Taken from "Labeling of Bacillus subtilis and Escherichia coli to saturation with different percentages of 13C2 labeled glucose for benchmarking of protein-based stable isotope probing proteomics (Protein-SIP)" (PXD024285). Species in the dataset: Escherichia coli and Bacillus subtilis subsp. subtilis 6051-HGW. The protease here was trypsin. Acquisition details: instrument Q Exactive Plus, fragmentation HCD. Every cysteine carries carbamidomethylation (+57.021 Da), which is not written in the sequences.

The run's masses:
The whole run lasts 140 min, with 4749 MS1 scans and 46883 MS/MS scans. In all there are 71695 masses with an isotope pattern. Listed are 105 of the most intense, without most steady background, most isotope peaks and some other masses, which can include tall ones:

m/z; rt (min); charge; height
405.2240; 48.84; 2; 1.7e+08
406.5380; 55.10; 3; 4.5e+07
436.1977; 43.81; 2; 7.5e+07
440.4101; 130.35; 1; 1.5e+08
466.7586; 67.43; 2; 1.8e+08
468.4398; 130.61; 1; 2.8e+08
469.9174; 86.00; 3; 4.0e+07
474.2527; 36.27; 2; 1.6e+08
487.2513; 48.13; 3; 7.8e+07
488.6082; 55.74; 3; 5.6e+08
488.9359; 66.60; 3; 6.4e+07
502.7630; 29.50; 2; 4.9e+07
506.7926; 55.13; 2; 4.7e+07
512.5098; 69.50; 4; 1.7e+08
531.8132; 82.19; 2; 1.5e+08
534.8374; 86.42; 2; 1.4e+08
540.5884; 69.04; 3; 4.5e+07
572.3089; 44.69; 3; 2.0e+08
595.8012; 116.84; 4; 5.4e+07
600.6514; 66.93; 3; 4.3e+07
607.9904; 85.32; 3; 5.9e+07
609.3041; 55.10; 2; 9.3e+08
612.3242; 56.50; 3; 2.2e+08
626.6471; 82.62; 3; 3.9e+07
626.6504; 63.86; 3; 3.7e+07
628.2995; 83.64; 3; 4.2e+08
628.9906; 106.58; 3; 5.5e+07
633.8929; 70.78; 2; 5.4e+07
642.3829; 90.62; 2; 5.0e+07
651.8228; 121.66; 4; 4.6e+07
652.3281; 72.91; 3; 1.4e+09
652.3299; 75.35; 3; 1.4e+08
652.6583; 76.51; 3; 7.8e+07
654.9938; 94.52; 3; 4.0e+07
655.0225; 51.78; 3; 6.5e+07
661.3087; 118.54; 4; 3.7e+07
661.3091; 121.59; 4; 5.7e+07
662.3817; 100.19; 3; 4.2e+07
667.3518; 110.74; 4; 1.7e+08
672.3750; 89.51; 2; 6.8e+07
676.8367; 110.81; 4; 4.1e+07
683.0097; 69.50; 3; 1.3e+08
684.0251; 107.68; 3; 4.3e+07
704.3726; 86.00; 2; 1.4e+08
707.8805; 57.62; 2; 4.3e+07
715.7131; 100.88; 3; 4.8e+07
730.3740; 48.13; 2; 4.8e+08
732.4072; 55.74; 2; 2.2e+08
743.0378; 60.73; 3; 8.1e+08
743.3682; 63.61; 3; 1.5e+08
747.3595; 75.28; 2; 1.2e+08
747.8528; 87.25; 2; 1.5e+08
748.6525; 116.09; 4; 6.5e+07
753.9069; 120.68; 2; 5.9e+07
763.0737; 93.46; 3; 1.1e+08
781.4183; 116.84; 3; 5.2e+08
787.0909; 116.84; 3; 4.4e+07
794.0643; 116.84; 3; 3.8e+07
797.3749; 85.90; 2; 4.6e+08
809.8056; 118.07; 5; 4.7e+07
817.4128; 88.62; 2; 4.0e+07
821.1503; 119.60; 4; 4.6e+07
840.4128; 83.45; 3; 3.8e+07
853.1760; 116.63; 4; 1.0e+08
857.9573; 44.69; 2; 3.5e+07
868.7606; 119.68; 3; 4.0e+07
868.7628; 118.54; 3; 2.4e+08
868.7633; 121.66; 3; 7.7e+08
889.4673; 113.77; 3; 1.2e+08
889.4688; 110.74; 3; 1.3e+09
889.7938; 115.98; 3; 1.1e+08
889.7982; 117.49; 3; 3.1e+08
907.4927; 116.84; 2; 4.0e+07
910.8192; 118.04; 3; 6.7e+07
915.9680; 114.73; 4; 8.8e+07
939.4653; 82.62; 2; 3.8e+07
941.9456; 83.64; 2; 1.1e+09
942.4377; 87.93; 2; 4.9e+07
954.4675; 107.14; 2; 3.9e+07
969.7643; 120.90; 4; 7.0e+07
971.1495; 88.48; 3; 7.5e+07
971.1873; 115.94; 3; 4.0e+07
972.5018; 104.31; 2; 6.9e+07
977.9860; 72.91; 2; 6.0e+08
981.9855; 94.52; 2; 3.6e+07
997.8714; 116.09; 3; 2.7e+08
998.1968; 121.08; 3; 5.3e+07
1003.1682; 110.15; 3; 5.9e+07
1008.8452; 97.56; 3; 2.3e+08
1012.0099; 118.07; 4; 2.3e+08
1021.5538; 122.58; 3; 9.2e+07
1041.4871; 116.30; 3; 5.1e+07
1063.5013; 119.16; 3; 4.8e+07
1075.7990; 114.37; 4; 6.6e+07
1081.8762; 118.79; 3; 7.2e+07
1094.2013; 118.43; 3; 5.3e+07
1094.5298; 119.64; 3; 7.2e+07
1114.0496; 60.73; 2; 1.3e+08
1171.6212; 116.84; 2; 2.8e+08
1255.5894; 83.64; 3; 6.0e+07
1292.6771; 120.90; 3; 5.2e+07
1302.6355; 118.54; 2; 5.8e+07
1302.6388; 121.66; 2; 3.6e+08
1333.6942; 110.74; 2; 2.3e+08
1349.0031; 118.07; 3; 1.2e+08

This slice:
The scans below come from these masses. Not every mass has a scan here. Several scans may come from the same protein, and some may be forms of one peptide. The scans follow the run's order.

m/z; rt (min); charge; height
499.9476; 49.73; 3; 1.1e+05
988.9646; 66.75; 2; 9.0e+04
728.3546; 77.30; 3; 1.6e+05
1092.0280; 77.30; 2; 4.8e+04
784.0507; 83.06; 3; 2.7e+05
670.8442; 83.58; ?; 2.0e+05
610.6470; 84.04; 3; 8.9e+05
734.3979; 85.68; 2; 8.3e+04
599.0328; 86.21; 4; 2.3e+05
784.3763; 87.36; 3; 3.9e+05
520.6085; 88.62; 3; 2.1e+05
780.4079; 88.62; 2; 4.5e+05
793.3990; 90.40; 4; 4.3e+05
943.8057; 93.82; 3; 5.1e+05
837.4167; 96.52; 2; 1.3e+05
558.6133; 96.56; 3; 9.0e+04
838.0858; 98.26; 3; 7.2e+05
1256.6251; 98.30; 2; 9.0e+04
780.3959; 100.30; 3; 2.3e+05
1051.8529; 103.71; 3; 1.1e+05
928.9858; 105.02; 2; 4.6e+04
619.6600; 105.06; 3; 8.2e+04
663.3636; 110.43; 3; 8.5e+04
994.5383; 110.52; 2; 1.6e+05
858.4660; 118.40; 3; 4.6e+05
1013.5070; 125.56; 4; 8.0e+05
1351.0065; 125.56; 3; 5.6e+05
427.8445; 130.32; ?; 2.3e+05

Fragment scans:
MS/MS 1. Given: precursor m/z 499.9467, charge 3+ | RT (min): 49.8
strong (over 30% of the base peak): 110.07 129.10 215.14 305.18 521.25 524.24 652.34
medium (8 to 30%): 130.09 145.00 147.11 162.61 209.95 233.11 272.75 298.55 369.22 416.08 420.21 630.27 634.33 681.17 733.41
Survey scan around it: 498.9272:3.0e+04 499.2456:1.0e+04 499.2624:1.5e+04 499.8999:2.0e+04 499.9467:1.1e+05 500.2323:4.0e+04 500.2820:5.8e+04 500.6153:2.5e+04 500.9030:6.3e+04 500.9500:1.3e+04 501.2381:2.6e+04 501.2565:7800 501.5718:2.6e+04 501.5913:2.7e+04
Interpreted peaks: [(147.11, "y1+ +K"), (305.18, "y3+ +GT"), (420.21, "y4+ +N(deam)"), (521.25, "y5+ +T"), (634.33, "y6+ +I"), (733.41, "y7+ +V"), (652.34, "b6+"), (129.10, "y1-H2O+"), (130.09, "y1-NH3+"), (215.14, "int(IT)"), (110.07, "imm(H)")]
First choice: KLSADHLVITN(deam)GTK
Chance of being right: 98%

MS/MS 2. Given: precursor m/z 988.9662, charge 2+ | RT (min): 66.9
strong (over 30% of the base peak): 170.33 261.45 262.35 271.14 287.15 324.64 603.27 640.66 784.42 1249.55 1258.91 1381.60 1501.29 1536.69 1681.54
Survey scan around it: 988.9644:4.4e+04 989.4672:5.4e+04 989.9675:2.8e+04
Interpreted peaks: [(1249.55, "y12+"), (1536.69, "y15+ +GVM"), (271.14, "b3+ +AQA"), (603.27, "y5-NH3+")]
First choice: AQAVAGVMGGAESEVQEDTK
Chance of being right: 60%

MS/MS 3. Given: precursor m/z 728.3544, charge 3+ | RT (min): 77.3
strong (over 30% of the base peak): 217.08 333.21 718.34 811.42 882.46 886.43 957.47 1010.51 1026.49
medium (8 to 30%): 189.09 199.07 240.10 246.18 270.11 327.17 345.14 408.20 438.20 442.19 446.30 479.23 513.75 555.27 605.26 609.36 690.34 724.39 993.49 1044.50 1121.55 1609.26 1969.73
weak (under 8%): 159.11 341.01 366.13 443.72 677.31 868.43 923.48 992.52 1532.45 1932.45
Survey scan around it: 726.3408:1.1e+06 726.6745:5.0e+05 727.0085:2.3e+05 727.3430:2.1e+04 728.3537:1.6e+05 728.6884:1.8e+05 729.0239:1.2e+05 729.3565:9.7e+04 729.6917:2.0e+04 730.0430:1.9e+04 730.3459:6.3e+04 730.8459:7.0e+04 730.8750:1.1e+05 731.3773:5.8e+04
Interpreted peaks: [(246.18, "y2+ +VK"), (333.21, "y3+ +S"), (446.30, "y4+ +I"), (609.36, "y5+ +Y"), (724.39, "y6+ +D"), (811.42, "y7+ +S"), (882.46, "y8+ +A"), (1010.51, "y9+ +Q"), (555.27, "b5+"), (718.34, "b6+ +Y"), (886.43, "b8+ +PA"), (957.47, "b9+ +A"), (1044.50, "b10+ +S"), (993.49, "y9-NH3+"), (1121.55, "y10-H2O+"), (868.43, "b8-H2O+"), (1026.49, "b10-H2O+"), (690.34, "a6+"), (189.09, "int(TD-CO)"), (199.07, "int(TD-H2O)"), (217.08, "int(TD)"), (327.17, "int(PQT)"), (366.13, "int(SDY)"), (442.19, "int(PQTD)"), (605.26, "int(PQTDY)")]
First choice: LPQTDYPAASEQASDYISVK
Chance of being right: 98%

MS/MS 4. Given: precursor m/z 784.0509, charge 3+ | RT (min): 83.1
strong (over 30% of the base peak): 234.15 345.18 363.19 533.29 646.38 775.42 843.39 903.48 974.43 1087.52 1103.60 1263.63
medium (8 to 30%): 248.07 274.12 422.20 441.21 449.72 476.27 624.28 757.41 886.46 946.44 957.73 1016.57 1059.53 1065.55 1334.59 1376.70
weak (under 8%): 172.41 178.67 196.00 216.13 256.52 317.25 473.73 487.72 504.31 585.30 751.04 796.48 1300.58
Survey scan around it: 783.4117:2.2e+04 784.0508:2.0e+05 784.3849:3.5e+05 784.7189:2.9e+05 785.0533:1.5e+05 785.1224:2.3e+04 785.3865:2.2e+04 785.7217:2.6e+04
Interpreted peaks: [(234.15, "y2+ +SK"), (363.19, "y3+ +E"), (476.27, "y4+ +I"), (533.29, "y5+ +G"), (646.38, "y6+ +L"), (775.42, "y7+ +E"), (903.48, "y8+ +Q"), (1016.57, "y9+ +L"), (1103.60, "y10+ +S"), (1263.63, "y11+ +C"), (1376.70, "y12+ +I"), (585.30, "b5+"), (843.39, "b8+ +SNG"), (422.20, "b8++"), (974.43, "b9+ +M"), (487.72, "b9++"), (1087.52, "b10+ +I"), (624.28, "b11++ +C"), (1334.59, "b12+ +S"), (216.13, "y2-H2O+"), (345.18, "y3-H2O+"), (757.41, "y7-H2O+"), (886.46, "y8-NH3+"), (946.44, "a9+"), (1059.53, "a10+"), (248.07, "int(CS)"), (274.12, "int(IC)")]
First choice: LRGEESNGMICSLQELGIESK
Chance of being right: 99%

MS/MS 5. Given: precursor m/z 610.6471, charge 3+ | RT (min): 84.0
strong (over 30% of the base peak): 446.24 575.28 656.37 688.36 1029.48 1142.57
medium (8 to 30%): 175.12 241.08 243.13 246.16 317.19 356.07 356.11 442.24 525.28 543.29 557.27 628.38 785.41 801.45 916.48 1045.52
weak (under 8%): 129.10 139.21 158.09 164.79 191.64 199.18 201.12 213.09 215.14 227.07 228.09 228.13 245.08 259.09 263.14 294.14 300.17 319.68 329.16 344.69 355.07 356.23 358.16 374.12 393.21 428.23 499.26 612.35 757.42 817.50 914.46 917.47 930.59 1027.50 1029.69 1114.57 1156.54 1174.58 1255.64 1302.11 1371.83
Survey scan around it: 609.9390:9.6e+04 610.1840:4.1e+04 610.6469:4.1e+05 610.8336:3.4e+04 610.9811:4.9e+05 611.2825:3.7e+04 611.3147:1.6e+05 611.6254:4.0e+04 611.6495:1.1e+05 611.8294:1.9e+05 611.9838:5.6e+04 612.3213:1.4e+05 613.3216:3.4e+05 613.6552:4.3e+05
Interpreted peaks: [(175.12, "y1+ +R"), (246.16, "y2+ +A"), (317.19, "y3+ +A"), (446.24, "y4+ +E"), (575.28, "y5+ +E"), (688.36, "y6+ +I"), (344.69, "y6++"), (801.45, "y7+ +L"), (916.48, "y8+ +D"), (1045.52, "y9+ +E"), (329.16, "b3+ +RGD"), (442.24, "b4+ +I"), (543.29, "b5+ +T"), (656.37, "b6+ +I"), (785.41, "b7+ +E"), (393.21, "b7++"), (914.46, "b8+ +E"), (1029.48, "b9+ +D"), (1142.57, "b10+ +L"), (1255.64, "b11+ +I"), (158.09, "y1-NH3+"), (300.17, "y3-NH3+"), (428.23, "y4-H2O+"), (557.27, "y5-H2O+"), (1027.50, "y9-H2O+"), (525.28, "b5-H2O+"), (263.14, "b5-H2O++"), (319.68, "b6-H2O++"), (628.38, "a6+"), (757.42, "a7+"), (1114.57, "a10+"), (215.14, "int(IT)"), (227.07, "int(ED-H2O)"), (241.08, "int(EE-H2O)"), (243.13, "int(IE)"), (245.08, "int(ED)"), (259.09, "int(EE)"), (356.11, "int(EED-H2O)"), (358.16, "int(EDL)"), (374.12, "int(EED)")]
First choice: RGDITIEEDLIEEAAR
Chance of being right: 99%

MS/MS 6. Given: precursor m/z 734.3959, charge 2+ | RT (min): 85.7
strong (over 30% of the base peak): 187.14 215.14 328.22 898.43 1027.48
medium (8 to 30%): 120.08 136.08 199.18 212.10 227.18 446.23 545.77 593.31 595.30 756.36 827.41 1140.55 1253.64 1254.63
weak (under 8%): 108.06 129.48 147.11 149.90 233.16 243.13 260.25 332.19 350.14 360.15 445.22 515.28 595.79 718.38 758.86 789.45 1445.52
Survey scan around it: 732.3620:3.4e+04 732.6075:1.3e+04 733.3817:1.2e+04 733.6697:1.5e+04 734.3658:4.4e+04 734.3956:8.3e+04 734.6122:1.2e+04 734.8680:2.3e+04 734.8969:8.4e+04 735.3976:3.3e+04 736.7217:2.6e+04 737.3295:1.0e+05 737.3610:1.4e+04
Interpreted peaks: [(147.11, "y1+ +K"), (332.19, "y3+ +GQ"), (446.23, "y4+ +N"), (593.31, "y5+ +F"), (756.36, "y6+ +Y"), (827.41, "y7+ +A"), (898.43, "y8+ +A"), (1027.48, "y9+ +E"), (1140.55, "y10+ +L"), (1253.64, "y11+ +L"), (215.14, "b2+ +TI"), (328.22, "b3+ +L"), (187.14, "a2+"), (199.18, "int(IL-CO)"), (227.18, "int(IL)"), (243.13, "int(LE)"), (120.08, "imm(F)"), (136.08, "imm(Y)")]
First choice: TILLEAAYFNGQK
Chance of being right: 99%

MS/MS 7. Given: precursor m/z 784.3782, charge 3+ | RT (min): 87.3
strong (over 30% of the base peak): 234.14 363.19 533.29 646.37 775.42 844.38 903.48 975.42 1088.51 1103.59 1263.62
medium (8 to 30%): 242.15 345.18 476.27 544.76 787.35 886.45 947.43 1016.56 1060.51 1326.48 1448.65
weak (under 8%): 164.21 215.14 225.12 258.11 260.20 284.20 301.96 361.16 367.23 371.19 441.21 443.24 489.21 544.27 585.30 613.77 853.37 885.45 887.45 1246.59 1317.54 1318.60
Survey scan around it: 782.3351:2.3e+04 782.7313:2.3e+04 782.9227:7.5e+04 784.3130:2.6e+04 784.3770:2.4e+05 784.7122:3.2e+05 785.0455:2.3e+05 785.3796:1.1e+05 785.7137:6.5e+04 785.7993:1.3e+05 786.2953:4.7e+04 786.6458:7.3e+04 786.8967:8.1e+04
Against scan 4, the neutral mass is about 0.98 Da heavier. Shared peaks include scan 4's y4+, y5+, y6+, y7+, y8+, y9+, y10+ and y11+. Moved by the same mass: scan 4's b8+ to 844.38, b9+ to 975.42, b10+ to 1088.51.
Interpreted peaks: [(234.14, "y2+ +SK"), (363.19, "y3+ +E"), (476.27, "y4+ +I"), (533.29, "y5+ +G"), (646.37, "y6+ +L"), (775.42, "y7+ +E"), (903.48, "y8+ +Q"), (1016.56, "y9+ +L"), (1103.59, "y10+ +S"), (1263.62, "y11+ +C"), (585.30, "b5+"), (787.35, "b7+ +SN(deam)"), (844.38, "b8+ +G"), (975.42, "b9+ +M"), (1088.51, "b10+ +I"), (544.76, "b10++"), (1448.65, "b13+ +CSL"), (853.37, "b15++ +QE"), (345.18, "y3-H2O+"), (886.45, "y8-NH3+"), (443.24, "y8-H2O++"), (1246.59, "y11-NH3+"), (1317.54, "b12-H2O+"), (947.43, "a9+"), (1060.51, "a10+"), (242.15, "int(LQ)"), (258.11, "int(QE)"), (284.20, "int(LGI)"), (361.16, "int(ICS)"), (371.19, "int(LQE)"), (489.21, "int(CSLQ)")]
First choice: LRGEESN(deam)GMICSLQELGIESK
Chance of being right: 95%

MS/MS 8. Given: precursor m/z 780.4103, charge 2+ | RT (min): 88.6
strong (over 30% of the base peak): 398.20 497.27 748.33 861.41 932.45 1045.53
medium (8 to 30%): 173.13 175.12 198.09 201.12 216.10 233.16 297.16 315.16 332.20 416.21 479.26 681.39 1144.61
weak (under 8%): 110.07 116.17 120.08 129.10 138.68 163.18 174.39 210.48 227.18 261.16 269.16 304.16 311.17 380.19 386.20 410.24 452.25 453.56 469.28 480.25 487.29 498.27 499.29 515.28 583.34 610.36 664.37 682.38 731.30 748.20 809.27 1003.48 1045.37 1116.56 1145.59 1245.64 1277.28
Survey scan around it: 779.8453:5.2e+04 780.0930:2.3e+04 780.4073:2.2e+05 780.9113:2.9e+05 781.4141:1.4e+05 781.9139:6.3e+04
Interpreted peaks: [(175.12, "y1+ +R"), (304.16, "y2+ +E"), (748.33, "y6+"), (861.41, "y7+ +L"), (932.45, "y8+ +A"), (1045.53, "y9+ +L"), (1144.61, "y10+ +V"), (1245.64, "y11+ +T"), (201.12, "b2+ +SL"), (315.16, "b3+ +N"), (416.21, "b4+ +T"), (515.28, "b5+ +V"), (731.30, "y6-NH3+"), (297.16, "b3-H2O+"), (398.20, "b4-H2O+"), (497.27, "b5-H2O+"), (610.36, "b6-H2O+"), (681.39, "b7-H2O+"), (682.38, "b7-NH3+"), (173.13, "a2+"), (487.29, "a5+"), (198.09, "int(NT-H2O)"), (216.10, "int(NT)")]
First choice: SLNTVLALPMSEER
Chance of being right: 99%

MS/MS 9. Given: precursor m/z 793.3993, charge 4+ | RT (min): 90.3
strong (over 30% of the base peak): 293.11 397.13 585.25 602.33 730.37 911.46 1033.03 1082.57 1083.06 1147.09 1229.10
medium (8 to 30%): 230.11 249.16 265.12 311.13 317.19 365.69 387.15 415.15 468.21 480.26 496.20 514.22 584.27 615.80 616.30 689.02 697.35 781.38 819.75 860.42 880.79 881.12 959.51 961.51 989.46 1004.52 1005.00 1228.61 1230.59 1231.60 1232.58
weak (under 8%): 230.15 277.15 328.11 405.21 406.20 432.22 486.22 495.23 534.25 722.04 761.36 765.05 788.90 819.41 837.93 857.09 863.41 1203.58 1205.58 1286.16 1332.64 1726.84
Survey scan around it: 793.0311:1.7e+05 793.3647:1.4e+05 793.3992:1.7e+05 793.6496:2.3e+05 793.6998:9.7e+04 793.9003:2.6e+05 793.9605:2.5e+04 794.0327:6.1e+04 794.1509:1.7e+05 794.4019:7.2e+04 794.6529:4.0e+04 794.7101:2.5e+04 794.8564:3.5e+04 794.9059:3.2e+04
Interpreted peaks: [(405.21, "y3+ +TER"), (534.25, "y4+ +E"), (730.37, "y6+ +PV"), (365.69, "y6++"), (959.51, "y8+ +TK"), (480.26, "y8++"), (1203.58, "y10+ +ED"), (1332.64, "y11+ +E"), (781.38, "y13++ +TK"), (837.93, "y14++ +L"), (911.46, "y15++ +F"), (1004.52, "y17++ +SV"), (1033.03, "y18++ +G"), (689.02, "y18+++"), (1082.57, "y19++ +V"), (722.04, "y19+++"), (1147.09, "y20++ +E"), (765.05, "y20+++"), (1228.61, "y21++ +Y"), (819.41, "y21+++"), (857.09, "y22+++ +L"), (880.79, "y23+++ +A"), (230.11, "b2+ +QT"), (616.30, "y5-NH3+"), (328.11, "b3-NH3+"), (415.15, "b4-NH3+"), (514.22, "b5-NH3+"), (584.27, "b6-H2O+"), (585.25, "b6-NH3+"), (697.35, "b7-H2O+"), (860.42, "b8-H2O+"), (989.46, "b9-H2O+"), (1232.58, "b12-H2O+"), (788.90, "precursor-H2O++++"), (230.15, "int(TK)"), (249.16, "int(LY-CO)"), (265.12, "int(YE-CO)"), (277.15, "int(LY)"), (293.11, "int(YE)"), (881.12, "y23+++ M+1"), (1229.10, "y21++ M+1")]
First choice: QTDSVALYEVGSVFLTKEEDTKPVETER
Chance of being right: 99%
Likely also present: EAQDLGFAEADPTSDVEGLDAAR, charge 3, m/z 793.03; its peaks: y3+ 317.19, y4+ 432.22, y6+ 602.33, y12+ 1230.59

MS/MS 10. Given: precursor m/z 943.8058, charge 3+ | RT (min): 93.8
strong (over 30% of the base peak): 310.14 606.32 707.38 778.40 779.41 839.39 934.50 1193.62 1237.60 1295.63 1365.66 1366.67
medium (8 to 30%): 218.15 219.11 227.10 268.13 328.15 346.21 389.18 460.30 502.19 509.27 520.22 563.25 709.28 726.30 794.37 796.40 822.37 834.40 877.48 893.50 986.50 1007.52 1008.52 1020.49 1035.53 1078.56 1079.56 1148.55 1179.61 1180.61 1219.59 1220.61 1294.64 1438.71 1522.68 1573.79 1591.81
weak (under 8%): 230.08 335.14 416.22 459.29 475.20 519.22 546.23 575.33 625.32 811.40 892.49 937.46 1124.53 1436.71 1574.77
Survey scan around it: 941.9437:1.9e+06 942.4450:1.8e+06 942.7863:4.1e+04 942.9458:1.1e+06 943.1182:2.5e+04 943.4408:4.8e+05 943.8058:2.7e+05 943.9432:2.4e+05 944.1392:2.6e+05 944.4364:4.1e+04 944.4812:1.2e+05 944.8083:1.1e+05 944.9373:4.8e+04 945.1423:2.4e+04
Interpreted peaks: [(218.15, "y2+ +AK"), (346.21, "y3+ +Q"), (509.27, "y4+ +Y"), (606.32, "y5+ +P"), (707.38, "y6+ +T"), (877.48, "y8+ +GL"), (934.50, "y9+ +G"), (1035.53, "y10+ +T"), (1193.62, "y12+ +GT"), (1591.81, "y16+"), (796.40, "y16++"), (726.30, "b6+"), (839.39, "b7+ +I"), (1124.53, "b10+ +PST"), (1237.60, "b11+ +L"), (1573.79, "y16-H2O+"), (1574.77, "y16-NH3+"), (986.50, "y20-H2O++"), (709.28, "b6-NH3+"), (822.37, "b7-NH3+"), (1219.59, "b11-H2O+"), (811.40, "a7+"), (937.46, "precursor-H2O+++"), (227.10, "int(PE)"), (230.08, "int(DN)"), (310.14, "int(PET-H2O)"), (328.15, "int(PET)"), (389.18, "int(PYQ)"), (625.32, "int(PSTLPE)")]
First choice: LYGYDNIPSTLPETAGTTGGLTPYQAK picked at isotope +1
Chance of being right: 99%

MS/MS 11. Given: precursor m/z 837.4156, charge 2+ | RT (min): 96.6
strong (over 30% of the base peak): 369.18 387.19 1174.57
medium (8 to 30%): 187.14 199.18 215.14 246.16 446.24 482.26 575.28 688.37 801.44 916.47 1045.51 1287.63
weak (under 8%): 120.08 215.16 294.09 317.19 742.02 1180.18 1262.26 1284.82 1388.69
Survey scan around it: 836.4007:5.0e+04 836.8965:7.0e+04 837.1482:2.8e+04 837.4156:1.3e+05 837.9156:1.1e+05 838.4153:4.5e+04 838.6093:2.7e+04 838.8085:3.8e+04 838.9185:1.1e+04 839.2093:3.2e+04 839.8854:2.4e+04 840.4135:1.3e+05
Against scan 5, the neutral mass is about 156.10 Da lighter. The peaks in common include scan 5's y2+, y3+, y4+, y5+, y6+, y7+, y8+ and y9+. Shifted by that mass: scan 5's b5+ to 387.19 (b4+ here).
Interpreted peaks: [(246.16, "y2+ +AR"), (317.19, "y3+ +A"), (446.24, "y4+ +E"), (575.28, "y5+ +E"), (688.37, "y6+ +I"), (801.44, "y7+ +L"), (916.47, "y8+ +D"), (1045.51, "y9+ +E"), (1174.57, "y10+ +E"), (1287.63, "y11+ +I"), (1388.69, "y12+ +T"), (387.19, "b4+"), (369.18, "b4-H2O+"), (482.26, "b5-H2O+"), (187.14, "int(IT-CO)"), (215.14, "int(IT)")]
First choice: GDITIEEDLIEEAAR
Chance of being right: 99%

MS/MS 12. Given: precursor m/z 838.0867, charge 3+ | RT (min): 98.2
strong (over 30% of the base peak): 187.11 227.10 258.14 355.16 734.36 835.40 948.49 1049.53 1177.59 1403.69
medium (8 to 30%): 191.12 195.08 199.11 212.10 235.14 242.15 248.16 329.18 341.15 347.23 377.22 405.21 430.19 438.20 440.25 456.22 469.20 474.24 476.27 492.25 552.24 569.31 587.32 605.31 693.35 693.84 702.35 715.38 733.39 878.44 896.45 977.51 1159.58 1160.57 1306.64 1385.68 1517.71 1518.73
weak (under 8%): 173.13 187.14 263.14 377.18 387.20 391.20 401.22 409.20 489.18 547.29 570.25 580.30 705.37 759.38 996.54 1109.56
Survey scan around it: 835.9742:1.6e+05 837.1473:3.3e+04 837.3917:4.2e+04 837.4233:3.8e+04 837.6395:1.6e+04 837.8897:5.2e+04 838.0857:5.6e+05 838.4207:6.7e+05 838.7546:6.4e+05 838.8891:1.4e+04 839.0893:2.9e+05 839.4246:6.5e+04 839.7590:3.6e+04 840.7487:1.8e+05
Interpreted peaks: [(248.16, "y2+ +TK"), (347.23, "y3+ +V"), (476.27, "y4+ +E"), (605.31, "y5+ +E"), (734.36, "y6+ +E"), (835.40, "y7+ +T"), (948.49, "y8+ +L"), (1049.53, "y9+ +T"), (1177.59, "y10+ +Q"), (1306.64, "y11+ +E"), (1403.69, "y12+ +P"), (702.35, "y12++"), (759.38, "y13++ +N"), (187.11, "b2+ +SV"), (258.14, "b3+ +A"), (405.21, "b4+ +F"), (492.25, "b5+ +S"), (733.39, "b7+ +LQ"), (896.45, "b8+ +Y"), (1109.56, "b10+ +VN"), (409.20, "y7-H2O++"), (1159.58, "y10-H2O+"), (1160.57, "y10-NH3+"), (580.30, "y10-H2O++"), (1385.68, "y12-H2O+"), (693.35, "y12-H2O++"), (693.84, "y12-NH3++"), (387.20, "b4-H2O+"), (474.24, "b5-H2O+"), (587.32, "b6-H2O+"), (715.38, "b7-H2O+"), (878.44, "b8-H2O+"), (977.51, "b9-H2O+"), (377.22, "a4+"), (199.11, "int(PE-CO)"), (212.10, "int(NP)"), (227.10, "int(PE)"), (235.14, "int(YV-CO)"), (242.15, "int(LQ)"), (263.14, "int(YV)"), (329.18, "int(SLQ)"), (341.15, "int(NPE)"), (355.16, "int(PEQ)"), (391.20, "int(QYV)"), (469.20, "int(NPEQ)"), (489.18, "int(TEEE)")]
First choice: SVAFSLQYVNPEQTLTEEEVTK
Chance of being right: 99%

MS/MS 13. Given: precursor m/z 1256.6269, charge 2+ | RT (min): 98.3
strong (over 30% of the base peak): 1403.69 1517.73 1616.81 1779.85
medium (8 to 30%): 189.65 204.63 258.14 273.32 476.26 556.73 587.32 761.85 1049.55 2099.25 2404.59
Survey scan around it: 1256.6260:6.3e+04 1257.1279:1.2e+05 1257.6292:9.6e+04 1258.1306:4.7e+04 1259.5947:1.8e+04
The same neutral mass as scan 12, in a different charge state and at about the same time. Recurring here: that scan's b3+, y9+ and y12+.
Interpreted peaks: [(1049.55, "y9+"), (1403.69, "y12+ +PEQ"), (1517.73, "y13+ +N"), (1616.81, "y14+ +V"), (1779.85, "y15+ +Y"), (258.14, "b3+ +SVA"), (587.32, "b6-H2O+")]
First choice: SVAFSLQYVNPEQTLTEEEVTK
Chance of being right: 90%

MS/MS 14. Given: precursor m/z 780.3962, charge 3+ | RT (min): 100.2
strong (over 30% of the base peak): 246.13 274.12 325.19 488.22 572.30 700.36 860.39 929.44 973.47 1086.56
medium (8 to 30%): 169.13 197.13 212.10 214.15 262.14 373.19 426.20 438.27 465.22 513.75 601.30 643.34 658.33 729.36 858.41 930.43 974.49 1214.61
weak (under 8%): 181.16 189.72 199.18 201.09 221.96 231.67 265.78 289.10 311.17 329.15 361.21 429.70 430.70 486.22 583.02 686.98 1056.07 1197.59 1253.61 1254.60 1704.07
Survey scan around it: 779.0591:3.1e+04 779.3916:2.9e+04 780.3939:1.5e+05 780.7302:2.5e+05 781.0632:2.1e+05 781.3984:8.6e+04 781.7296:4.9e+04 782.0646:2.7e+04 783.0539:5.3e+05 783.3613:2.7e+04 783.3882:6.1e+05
Interpreted peaks: [(262.14, "y2+ +DK"), (361.21, "y3+ +V"), (572.30, "y5+ +PN"), (643.34, "y6+ +A"), (700.36, "y7+ +G"), (860.39, "y8+ +C"), (430.70, "y8++"), (973.47, "y9+ +I"), (1086.56, "y10+ +I"), (1214.61, "y11+ +Q"), (274.12, "b2+ +CL"), (373.19, "b3+ +V"), (488.22, "b4+ +D"), (601.30, "b5+ +I"), (658.33, "b6+ +G"), (729.36, "b7+ +A"), (858.41, "b8+ +E"), (929.44, "b9+ +A"), (1253.61, "b12+ +PVQ"), (1197.59, "y11-NH3+"), (246.13, "a2+"), (169.13, "int(PV-CO)"), (197.13, "int(PV)"), (201.09, "int(AE)"), (212.10, "int(PN)"), (289.10, "int(CGA)"), (311.17, "int(PNV)"), (325.19, "int(PVQ)"), (329.15, "int(NVD)"), (426.20, "int(PNVD)"), (438.27, "int(PVQI)")]
First choice: CLVDIGAEAPVQIICGAPNVDK
Chance of being right: 99%

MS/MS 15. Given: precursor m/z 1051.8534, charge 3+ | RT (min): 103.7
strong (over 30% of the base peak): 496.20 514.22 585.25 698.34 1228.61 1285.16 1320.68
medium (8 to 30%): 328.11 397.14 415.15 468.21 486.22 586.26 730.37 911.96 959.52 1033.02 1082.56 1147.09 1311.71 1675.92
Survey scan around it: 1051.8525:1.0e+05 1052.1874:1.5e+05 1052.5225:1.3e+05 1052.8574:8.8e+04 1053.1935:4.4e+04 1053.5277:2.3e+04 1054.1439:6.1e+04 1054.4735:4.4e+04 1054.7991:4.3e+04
Against scan 9, the neutral mass is about 17.03 Da lighter. Recurring here: scan 9's y6+, y8+, y18++, y19++, y20++ and y21++.
Interpreted peaks: [(730.37, "y6+"), (959.52, "y8+ +TK"), (1033.02, "y18++"), (1082.56, "y19++ +V"), (1147.09, "y20++ +E"), (1228.61, "y21++ +Y"), (1285.16, "y22++ +L"), (1320.68, "y23++ +A"), (328.11, "b3+ +(pyro)-QTD"), (415.15, "b4+ +S"), (514.22, "b5+ +V"), (585.25, "b6+ +A"), (698.34, "b7+ +L"), (397.14, "b4-H2O+"), (496.20, "b5-H2O+"), (486.22, "a5+")]
First choice: (pyro)-QTDSVALYEVGSVFLTKEEDTKPVETER
Chance of being right: 90%

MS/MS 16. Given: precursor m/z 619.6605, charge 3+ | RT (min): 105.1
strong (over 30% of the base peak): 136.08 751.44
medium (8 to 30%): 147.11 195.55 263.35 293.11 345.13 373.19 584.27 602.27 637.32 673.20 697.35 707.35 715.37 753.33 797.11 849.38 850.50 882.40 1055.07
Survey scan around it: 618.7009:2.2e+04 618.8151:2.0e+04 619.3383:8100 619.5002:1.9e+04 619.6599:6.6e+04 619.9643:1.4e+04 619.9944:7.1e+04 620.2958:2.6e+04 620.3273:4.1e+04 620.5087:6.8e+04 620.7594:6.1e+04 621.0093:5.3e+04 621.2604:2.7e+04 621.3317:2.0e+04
Interpreted peaks: [(147.11, "y1+ +K"), (751.44, "y7+"), (850.50, "y8+ +V"), (602.27, "b6+"), (715.37, "b7+ +L"), (584.27, "b6-H2O+"), (697.35, "b7-H2O+"), (293.11, "int(YE)"), (136.08, "imm(Y)")]
First choice: QTDSVALYEVGSVFLTK
Chance of being right: 90%

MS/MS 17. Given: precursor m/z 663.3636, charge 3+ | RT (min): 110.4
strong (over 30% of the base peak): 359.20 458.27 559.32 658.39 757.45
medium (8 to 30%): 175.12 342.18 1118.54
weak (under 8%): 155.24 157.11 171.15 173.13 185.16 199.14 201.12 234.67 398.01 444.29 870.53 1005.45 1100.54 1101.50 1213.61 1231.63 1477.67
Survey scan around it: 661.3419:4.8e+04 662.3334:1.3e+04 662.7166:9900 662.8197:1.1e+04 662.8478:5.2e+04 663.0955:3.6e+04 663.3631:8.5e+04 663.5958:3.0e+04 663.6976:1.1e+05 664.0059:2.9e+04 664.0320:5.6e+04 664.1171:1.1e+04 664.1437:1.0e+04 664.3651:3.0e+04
Interpreted peaks: [(175.12, "y1+ +R"), (359.20, "y3+ +PS"), (458.27, "y4+ +V"), (559.32, "y5+ +T"), (658.39, "y6+ +V"), (757.45, "y7+ +V"), (870.53, "y8+ +L"), (1005.45, "b10+"), (1118.54, "b11+ +L"), (1231.63, "b12+ +L"), (157.11, "y1-H2O+"), (342.18, "y3-NH3+"), (1100.54, "b11-H2O+"), (1213.61, "b12-H2O+"), (171.15, "int(VV-CO)"), (173.13, "int(TV-CO)"), (199.14, "int(VV)"), (201.12, "int(TV)")]
First choice: LGFTVGEADDLLVVTVPSR
Chance of being right: 90%

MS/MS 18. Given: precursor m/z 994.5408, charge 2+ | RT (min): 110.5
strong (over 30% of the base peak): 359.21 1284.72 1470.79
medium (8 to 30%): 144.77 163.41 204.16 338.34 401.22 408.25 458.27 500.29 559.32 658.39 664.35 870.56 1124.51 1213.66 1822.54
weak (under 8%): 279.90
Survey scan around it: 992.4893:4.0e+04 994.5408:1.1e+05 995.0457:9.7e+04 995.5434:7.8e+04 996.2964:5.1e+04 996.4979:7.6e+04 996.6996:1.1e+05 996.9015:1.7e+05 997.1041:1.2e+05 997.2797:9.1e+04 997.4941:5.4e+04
The same neutral mass as scan 17, in a different charge state and at about the same time. The peaks in common include scan 17's y3+, y4+, y5+ and y6+.
Interpreted peaks: [(359.21, "y3+ +PSR"), (458.27, "y4+ +V"), (559.32, "y5+ +T"), (658.39, "y6+ +V"), (1284.72, "y12+"), (1470.79, "y14+ +GE"), (401.22, "b4-H2O+"), (500.29, "b5-H2O+")]
First choice: LGFTVGEADDLLVVTVPSR
Chance of being right: 90%

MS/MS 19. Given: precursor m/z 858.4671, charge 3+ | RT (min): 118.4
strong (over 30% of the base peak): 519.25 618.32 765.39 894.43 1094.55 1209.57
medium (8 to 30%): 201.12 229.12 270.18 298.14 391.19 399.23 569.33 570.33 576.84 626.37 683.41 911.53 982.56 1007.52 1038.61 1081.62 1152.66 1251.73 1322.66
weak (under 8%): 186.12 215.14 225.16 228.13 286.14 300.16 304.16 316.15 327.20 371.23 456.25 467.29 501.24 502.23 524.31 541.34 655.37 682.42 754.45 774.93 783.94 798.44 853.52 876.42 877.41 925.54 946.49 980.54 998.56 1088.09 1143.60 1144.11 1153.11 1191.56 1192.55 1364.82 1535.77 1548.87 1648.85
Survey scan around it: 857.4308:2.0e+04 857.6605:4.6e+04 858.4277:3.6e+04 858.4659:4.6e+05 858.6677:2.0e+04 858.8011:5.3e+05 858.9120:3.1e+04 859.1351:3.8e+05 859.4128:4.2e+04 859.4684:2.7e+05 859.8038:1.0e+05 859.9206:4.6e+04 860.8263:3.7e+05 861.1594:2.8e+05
Interpreted peaks: [(304.16, "y2+ +ER"), (391.19, "y3+ +S"), (519.25, "y4+ +Q"), (618.32, "y5+ +V"), (765.39, "y6+ +F"), (894.43, "y7+ +E"), (1007.52, "y8+ +I"), (1094.55, "y9+ +S"), (1209.57, "y10+ +D"), (1322.66, "y11+ +L"), (1535.77, "y13+ +NV"), (1648.85, "y14+ +L"), (946.49, "y16++ +DK"), (1088.09, "y19++ +GLL"), (270.18, "b3+ +GIV"), (399.23, "b4+ +E"), (456.25, "b5+ +G"), (569.33, "b6+ +L"), (682.42, "b7+ +L"), (925.54, "b9+ +DK"), (1038.61, "b10+ +L"), (1152.66, "b11+ +N"), (576.84, "b11++"), (1251.73, "b12+ +V"), (626.37, "b12++"), (1364.82, "b13+ +L"), (783.94, "b15++ +DS"), (501.24, "y4-H2O+"), (502.23, "y4-NH3+"), (876.42, "y7-H2O+"), (877.41, "y7-NH3+"), (1191.56, "y10-H2O+"), (1192.55, "y10-NH3+"), (1143.60, "y20-H2O++"), (1548.87, "b15-H2O+"), (774.93, "b15-H2O++"), (371.23, "a4+"), (541.34, "a6+"), (201.12, "int(SI)"), (228.13, "int(LN)"), (229.12, "int(VE)"), (286.14, "int(VEG)"), (298.14, "int(LDS-H2O)"), (300.16, "int(EGL)"), (316.15, "int(LDS)"), (327.20, "int(LNV)"), (1144.11, "y20-H2O++ M+1")]
First choice: GIVEGLLDKLNVLDSIEFVQSER
Chance of being right: 99%

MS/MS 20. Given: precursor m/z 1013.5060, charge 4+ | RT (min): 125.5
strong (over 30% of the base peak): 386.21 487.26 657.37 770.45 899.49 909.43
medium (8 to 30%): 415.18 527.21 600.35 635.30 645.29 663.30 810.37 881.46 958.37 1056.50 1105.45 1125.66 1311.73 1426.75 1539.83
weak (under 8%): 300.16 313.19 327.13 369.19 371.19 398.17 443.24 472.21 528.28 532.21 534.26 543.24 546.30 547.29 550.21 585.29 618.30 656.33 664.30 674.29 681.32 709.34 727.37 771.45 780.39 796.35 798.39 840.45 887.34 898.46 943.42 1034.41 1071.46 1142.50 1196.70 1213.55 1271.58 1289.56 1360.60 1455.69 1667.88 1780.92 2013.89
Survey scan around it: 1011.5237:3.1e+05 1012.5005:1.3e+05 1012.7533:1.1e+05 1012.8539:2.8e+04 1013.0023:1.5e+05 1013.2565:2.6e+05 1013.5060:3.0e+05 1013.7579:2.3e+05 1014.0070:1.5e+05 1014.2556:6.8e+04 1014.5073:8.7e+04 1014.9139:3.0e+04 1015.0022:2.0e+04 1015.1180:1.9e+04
Interpreted peaks: [(386.21, "y3+ +PNR"), (487.26, "y4+ +T"), (600.35, "y5+ +L"), (657.37, "y6+ +G"), (770.45, "y7+ +L"), (899.49, "y8+ +E"), (1125.66, "y10+ +IL"), (1196.70, "y11+ +A"), (1311.73, "y12+ +D"), (1426.75, "y13+ +D"), (1539.83, "y14+ +L"), (1667.88, "y15+ +Q"), (550.21, "b5+"), (663.30, "b6+ +I"), (810.37, "b7+ +F"), (909.43, "b8+ +V"), (1056.50, "b9+ +F"), (2013.89, "b19+"), (369.19, "y3-NH3+"), (532.21, "b5-H2O+"), (645.29, "b6-H2O+"), (635.30, "a6+"), (300.16, "int(EGI)"), (313.19, "int(ALQ)"), (327.13, "int(PND)"), (371.19, "int(AEGI)"), (398.17, "int(PNDA)"), (415.18, "int(LDDA)"), (472.21, "int(QLDD)"), (527.21, "int(PNDAE)")]
First choice: EYAEGIFVFPNDAETGSDALAALQLDDAILELGLTPNR picked at isotope +2
Chance of being right: 85%

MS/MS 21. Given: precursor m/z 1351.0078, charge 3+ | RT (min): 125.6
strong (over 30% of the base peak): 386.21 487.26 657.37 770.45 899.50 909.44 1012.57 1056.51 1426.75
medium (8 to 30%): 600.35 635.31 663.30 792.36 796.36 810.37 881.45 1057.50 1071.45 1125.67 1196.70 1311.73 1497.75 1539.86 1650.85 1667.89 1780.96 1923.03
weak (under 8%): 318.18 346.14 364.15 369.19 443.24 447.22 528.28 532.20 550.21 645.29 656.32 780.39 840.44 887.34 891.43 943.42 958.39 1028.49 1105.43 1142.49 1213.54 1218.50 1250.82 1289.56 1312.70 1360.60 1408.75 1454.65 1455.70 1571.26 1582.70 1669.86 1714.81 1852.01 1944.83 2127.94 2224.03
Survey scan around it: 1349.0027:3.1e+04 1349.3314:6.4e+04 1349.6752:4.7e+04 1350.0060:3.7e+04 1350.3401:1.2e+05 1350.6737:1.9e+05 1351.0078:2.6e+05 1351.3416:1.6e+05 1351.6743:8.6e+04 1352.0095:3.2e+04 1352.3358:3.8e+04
Interpreted peaks: [(386.21, "y3+ +PNR"), (487.26, "y4+ +T"), (600.35, "y5+ +L"), (657.37, "y6+ +G"), (770.45, "y7+ +L"), (899.50, "y8+ +E"), (1012.57, "y9+ +L"), (1125.67, "y10+ +I"), (1196.70, "y11+ +A"), (1311.73, "y12+ +D"), (1426.75, "y13+ +D"), (1539.86, "y14+ +L"), (1667.89, "y15+ +Q"), (1780.96, "y16+ +L"), (1852.01, "y17+ +A"), (1923.03, "y18+ +A"), (364.15, "b3+ +EYA"), (550.21, "b5+ +EG"), (663.30, "b6+ +I"), (810.37, "b7+ +F"), (909.44, "b8+ +V"), (1056.51, "b9+ +F"), (1582.70, "b14+"), (369.19, "y3-NH3+"), (1408.75, "y13-H2O+"), (1650.85, "y15-NH3+"), (346.14, "b3-H2O+"), (532.20, "b5-H2O+"), (645.29, "b6-H2O+"), (792.36, "b7-H2O+"), (891.43, "b8-H2O+"), (635.31, "a6+"), (318.18, "int(GIF)"), (447.22, "int(EGIF)")]
First choice: EYAEGIFVFPNDAETGSDALAALQLDDAILELGLTPNR picked at isotope +2
Chance of being right: 90%
Other possibilities: EYAEGIFVFPN(deam)DAETGSDALAALQLDDAILELGLTPNR picked at isotope +1 (prob. 5%)
The 1 Da shift has two readings: isotope or deamidation.

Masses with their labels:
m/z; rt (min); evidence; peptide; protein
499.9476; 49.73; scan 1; KLSADHLVITN(deam)GTK; pheT
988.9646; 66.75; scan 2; AQAVAGVMGGAESEVQEDTK (uncertain); pheT, if the peptide is right
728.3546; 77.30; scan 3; LPQTDYPAASEQASDYISVK; pheT
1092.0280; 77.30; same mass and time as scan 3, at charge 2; LPQTDYPAASEQASDYISVK; pheT
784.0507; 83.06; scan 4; LRGEESNGMICSLQELGIESK; pheT
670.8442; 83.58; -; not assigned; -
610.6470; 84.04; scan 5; RGDITIEEDLIEEAAR; pheT
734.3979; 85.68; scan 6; TILLEAAYFNGQK; pheT
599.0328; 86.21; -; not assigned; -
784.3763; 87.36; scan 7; LRGEESN(deam)GMICSLQELGIESK; pheT
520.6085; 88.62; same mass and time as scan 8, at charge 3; SLNTVLALPMSEER; pheT
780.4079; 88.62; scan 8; SLNTVLALPMSEER; pheT
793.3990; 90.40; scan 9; QTDSVALYEVGSVFLTKEEDTKPVETER; pheT
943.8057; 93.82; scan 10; LYGYDNIPSTLPETAGTTGGLTPYQAK picked at isotope +1; pheT
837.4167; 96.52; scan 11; GDITIEEDLIEEAAR; pheT
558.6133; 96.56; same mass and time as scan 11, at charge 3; GDITIEEDLIEEAAR; pheT
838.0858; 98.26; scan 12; SVAFSLQYVNPEQTLTEEEVTK; pheT
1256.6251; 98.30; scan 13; SVAFSLQYVNPEQTLTEEEVTK; pheT
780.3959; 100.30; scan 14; CLVDIGAEAPVQIICGAPNVDK; pheT
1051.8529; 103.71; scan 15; (pyro)-QTDSVALYEVGSVFLTKEEDTKPVETER; pheT
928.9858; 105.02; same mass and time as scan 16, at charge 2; QTDSVALYEVGSVFLTK; pheT
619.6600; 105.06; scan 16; QTDSVALYEVGSVFLTK; pheT
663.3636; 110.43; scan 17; LGFTVGEADDLLVVTVPSR; pheT
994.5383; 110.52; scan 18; LGFTVGEADDLLVVTVPSR; pheT
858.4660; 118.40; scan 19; GIVEGLLDKLNVLDSIEFVQSER; pheT
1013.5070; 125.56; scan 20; EYAEGIFVFPNDAETGSDALAALQLDDAILELGLTPNR picked at isotope +2; pheT
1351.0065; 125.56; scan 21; EYAEGIFVFPNDAETGSDALAALQLDDAILELGLTPNR picked at isotope +2; pheT
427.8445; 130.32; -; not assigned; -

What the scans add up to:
- Scans 1, 3, 4, 5, 6, 7, 8, 9, 10, 11, 12, 13, 14, 15, 16, 17, 18, 19, 20 and 21: 15 peptides of Phenylalanine--tRNA ligase beta subunit (pheT, P17922). These scans cover residues 66-87, 111-131, 136-173, 196-215, 305-318, 339-351, 441-502, 537-550, 572-599, 627-649 and 764-785 of its 804 residues. Scan 2 may belong here too.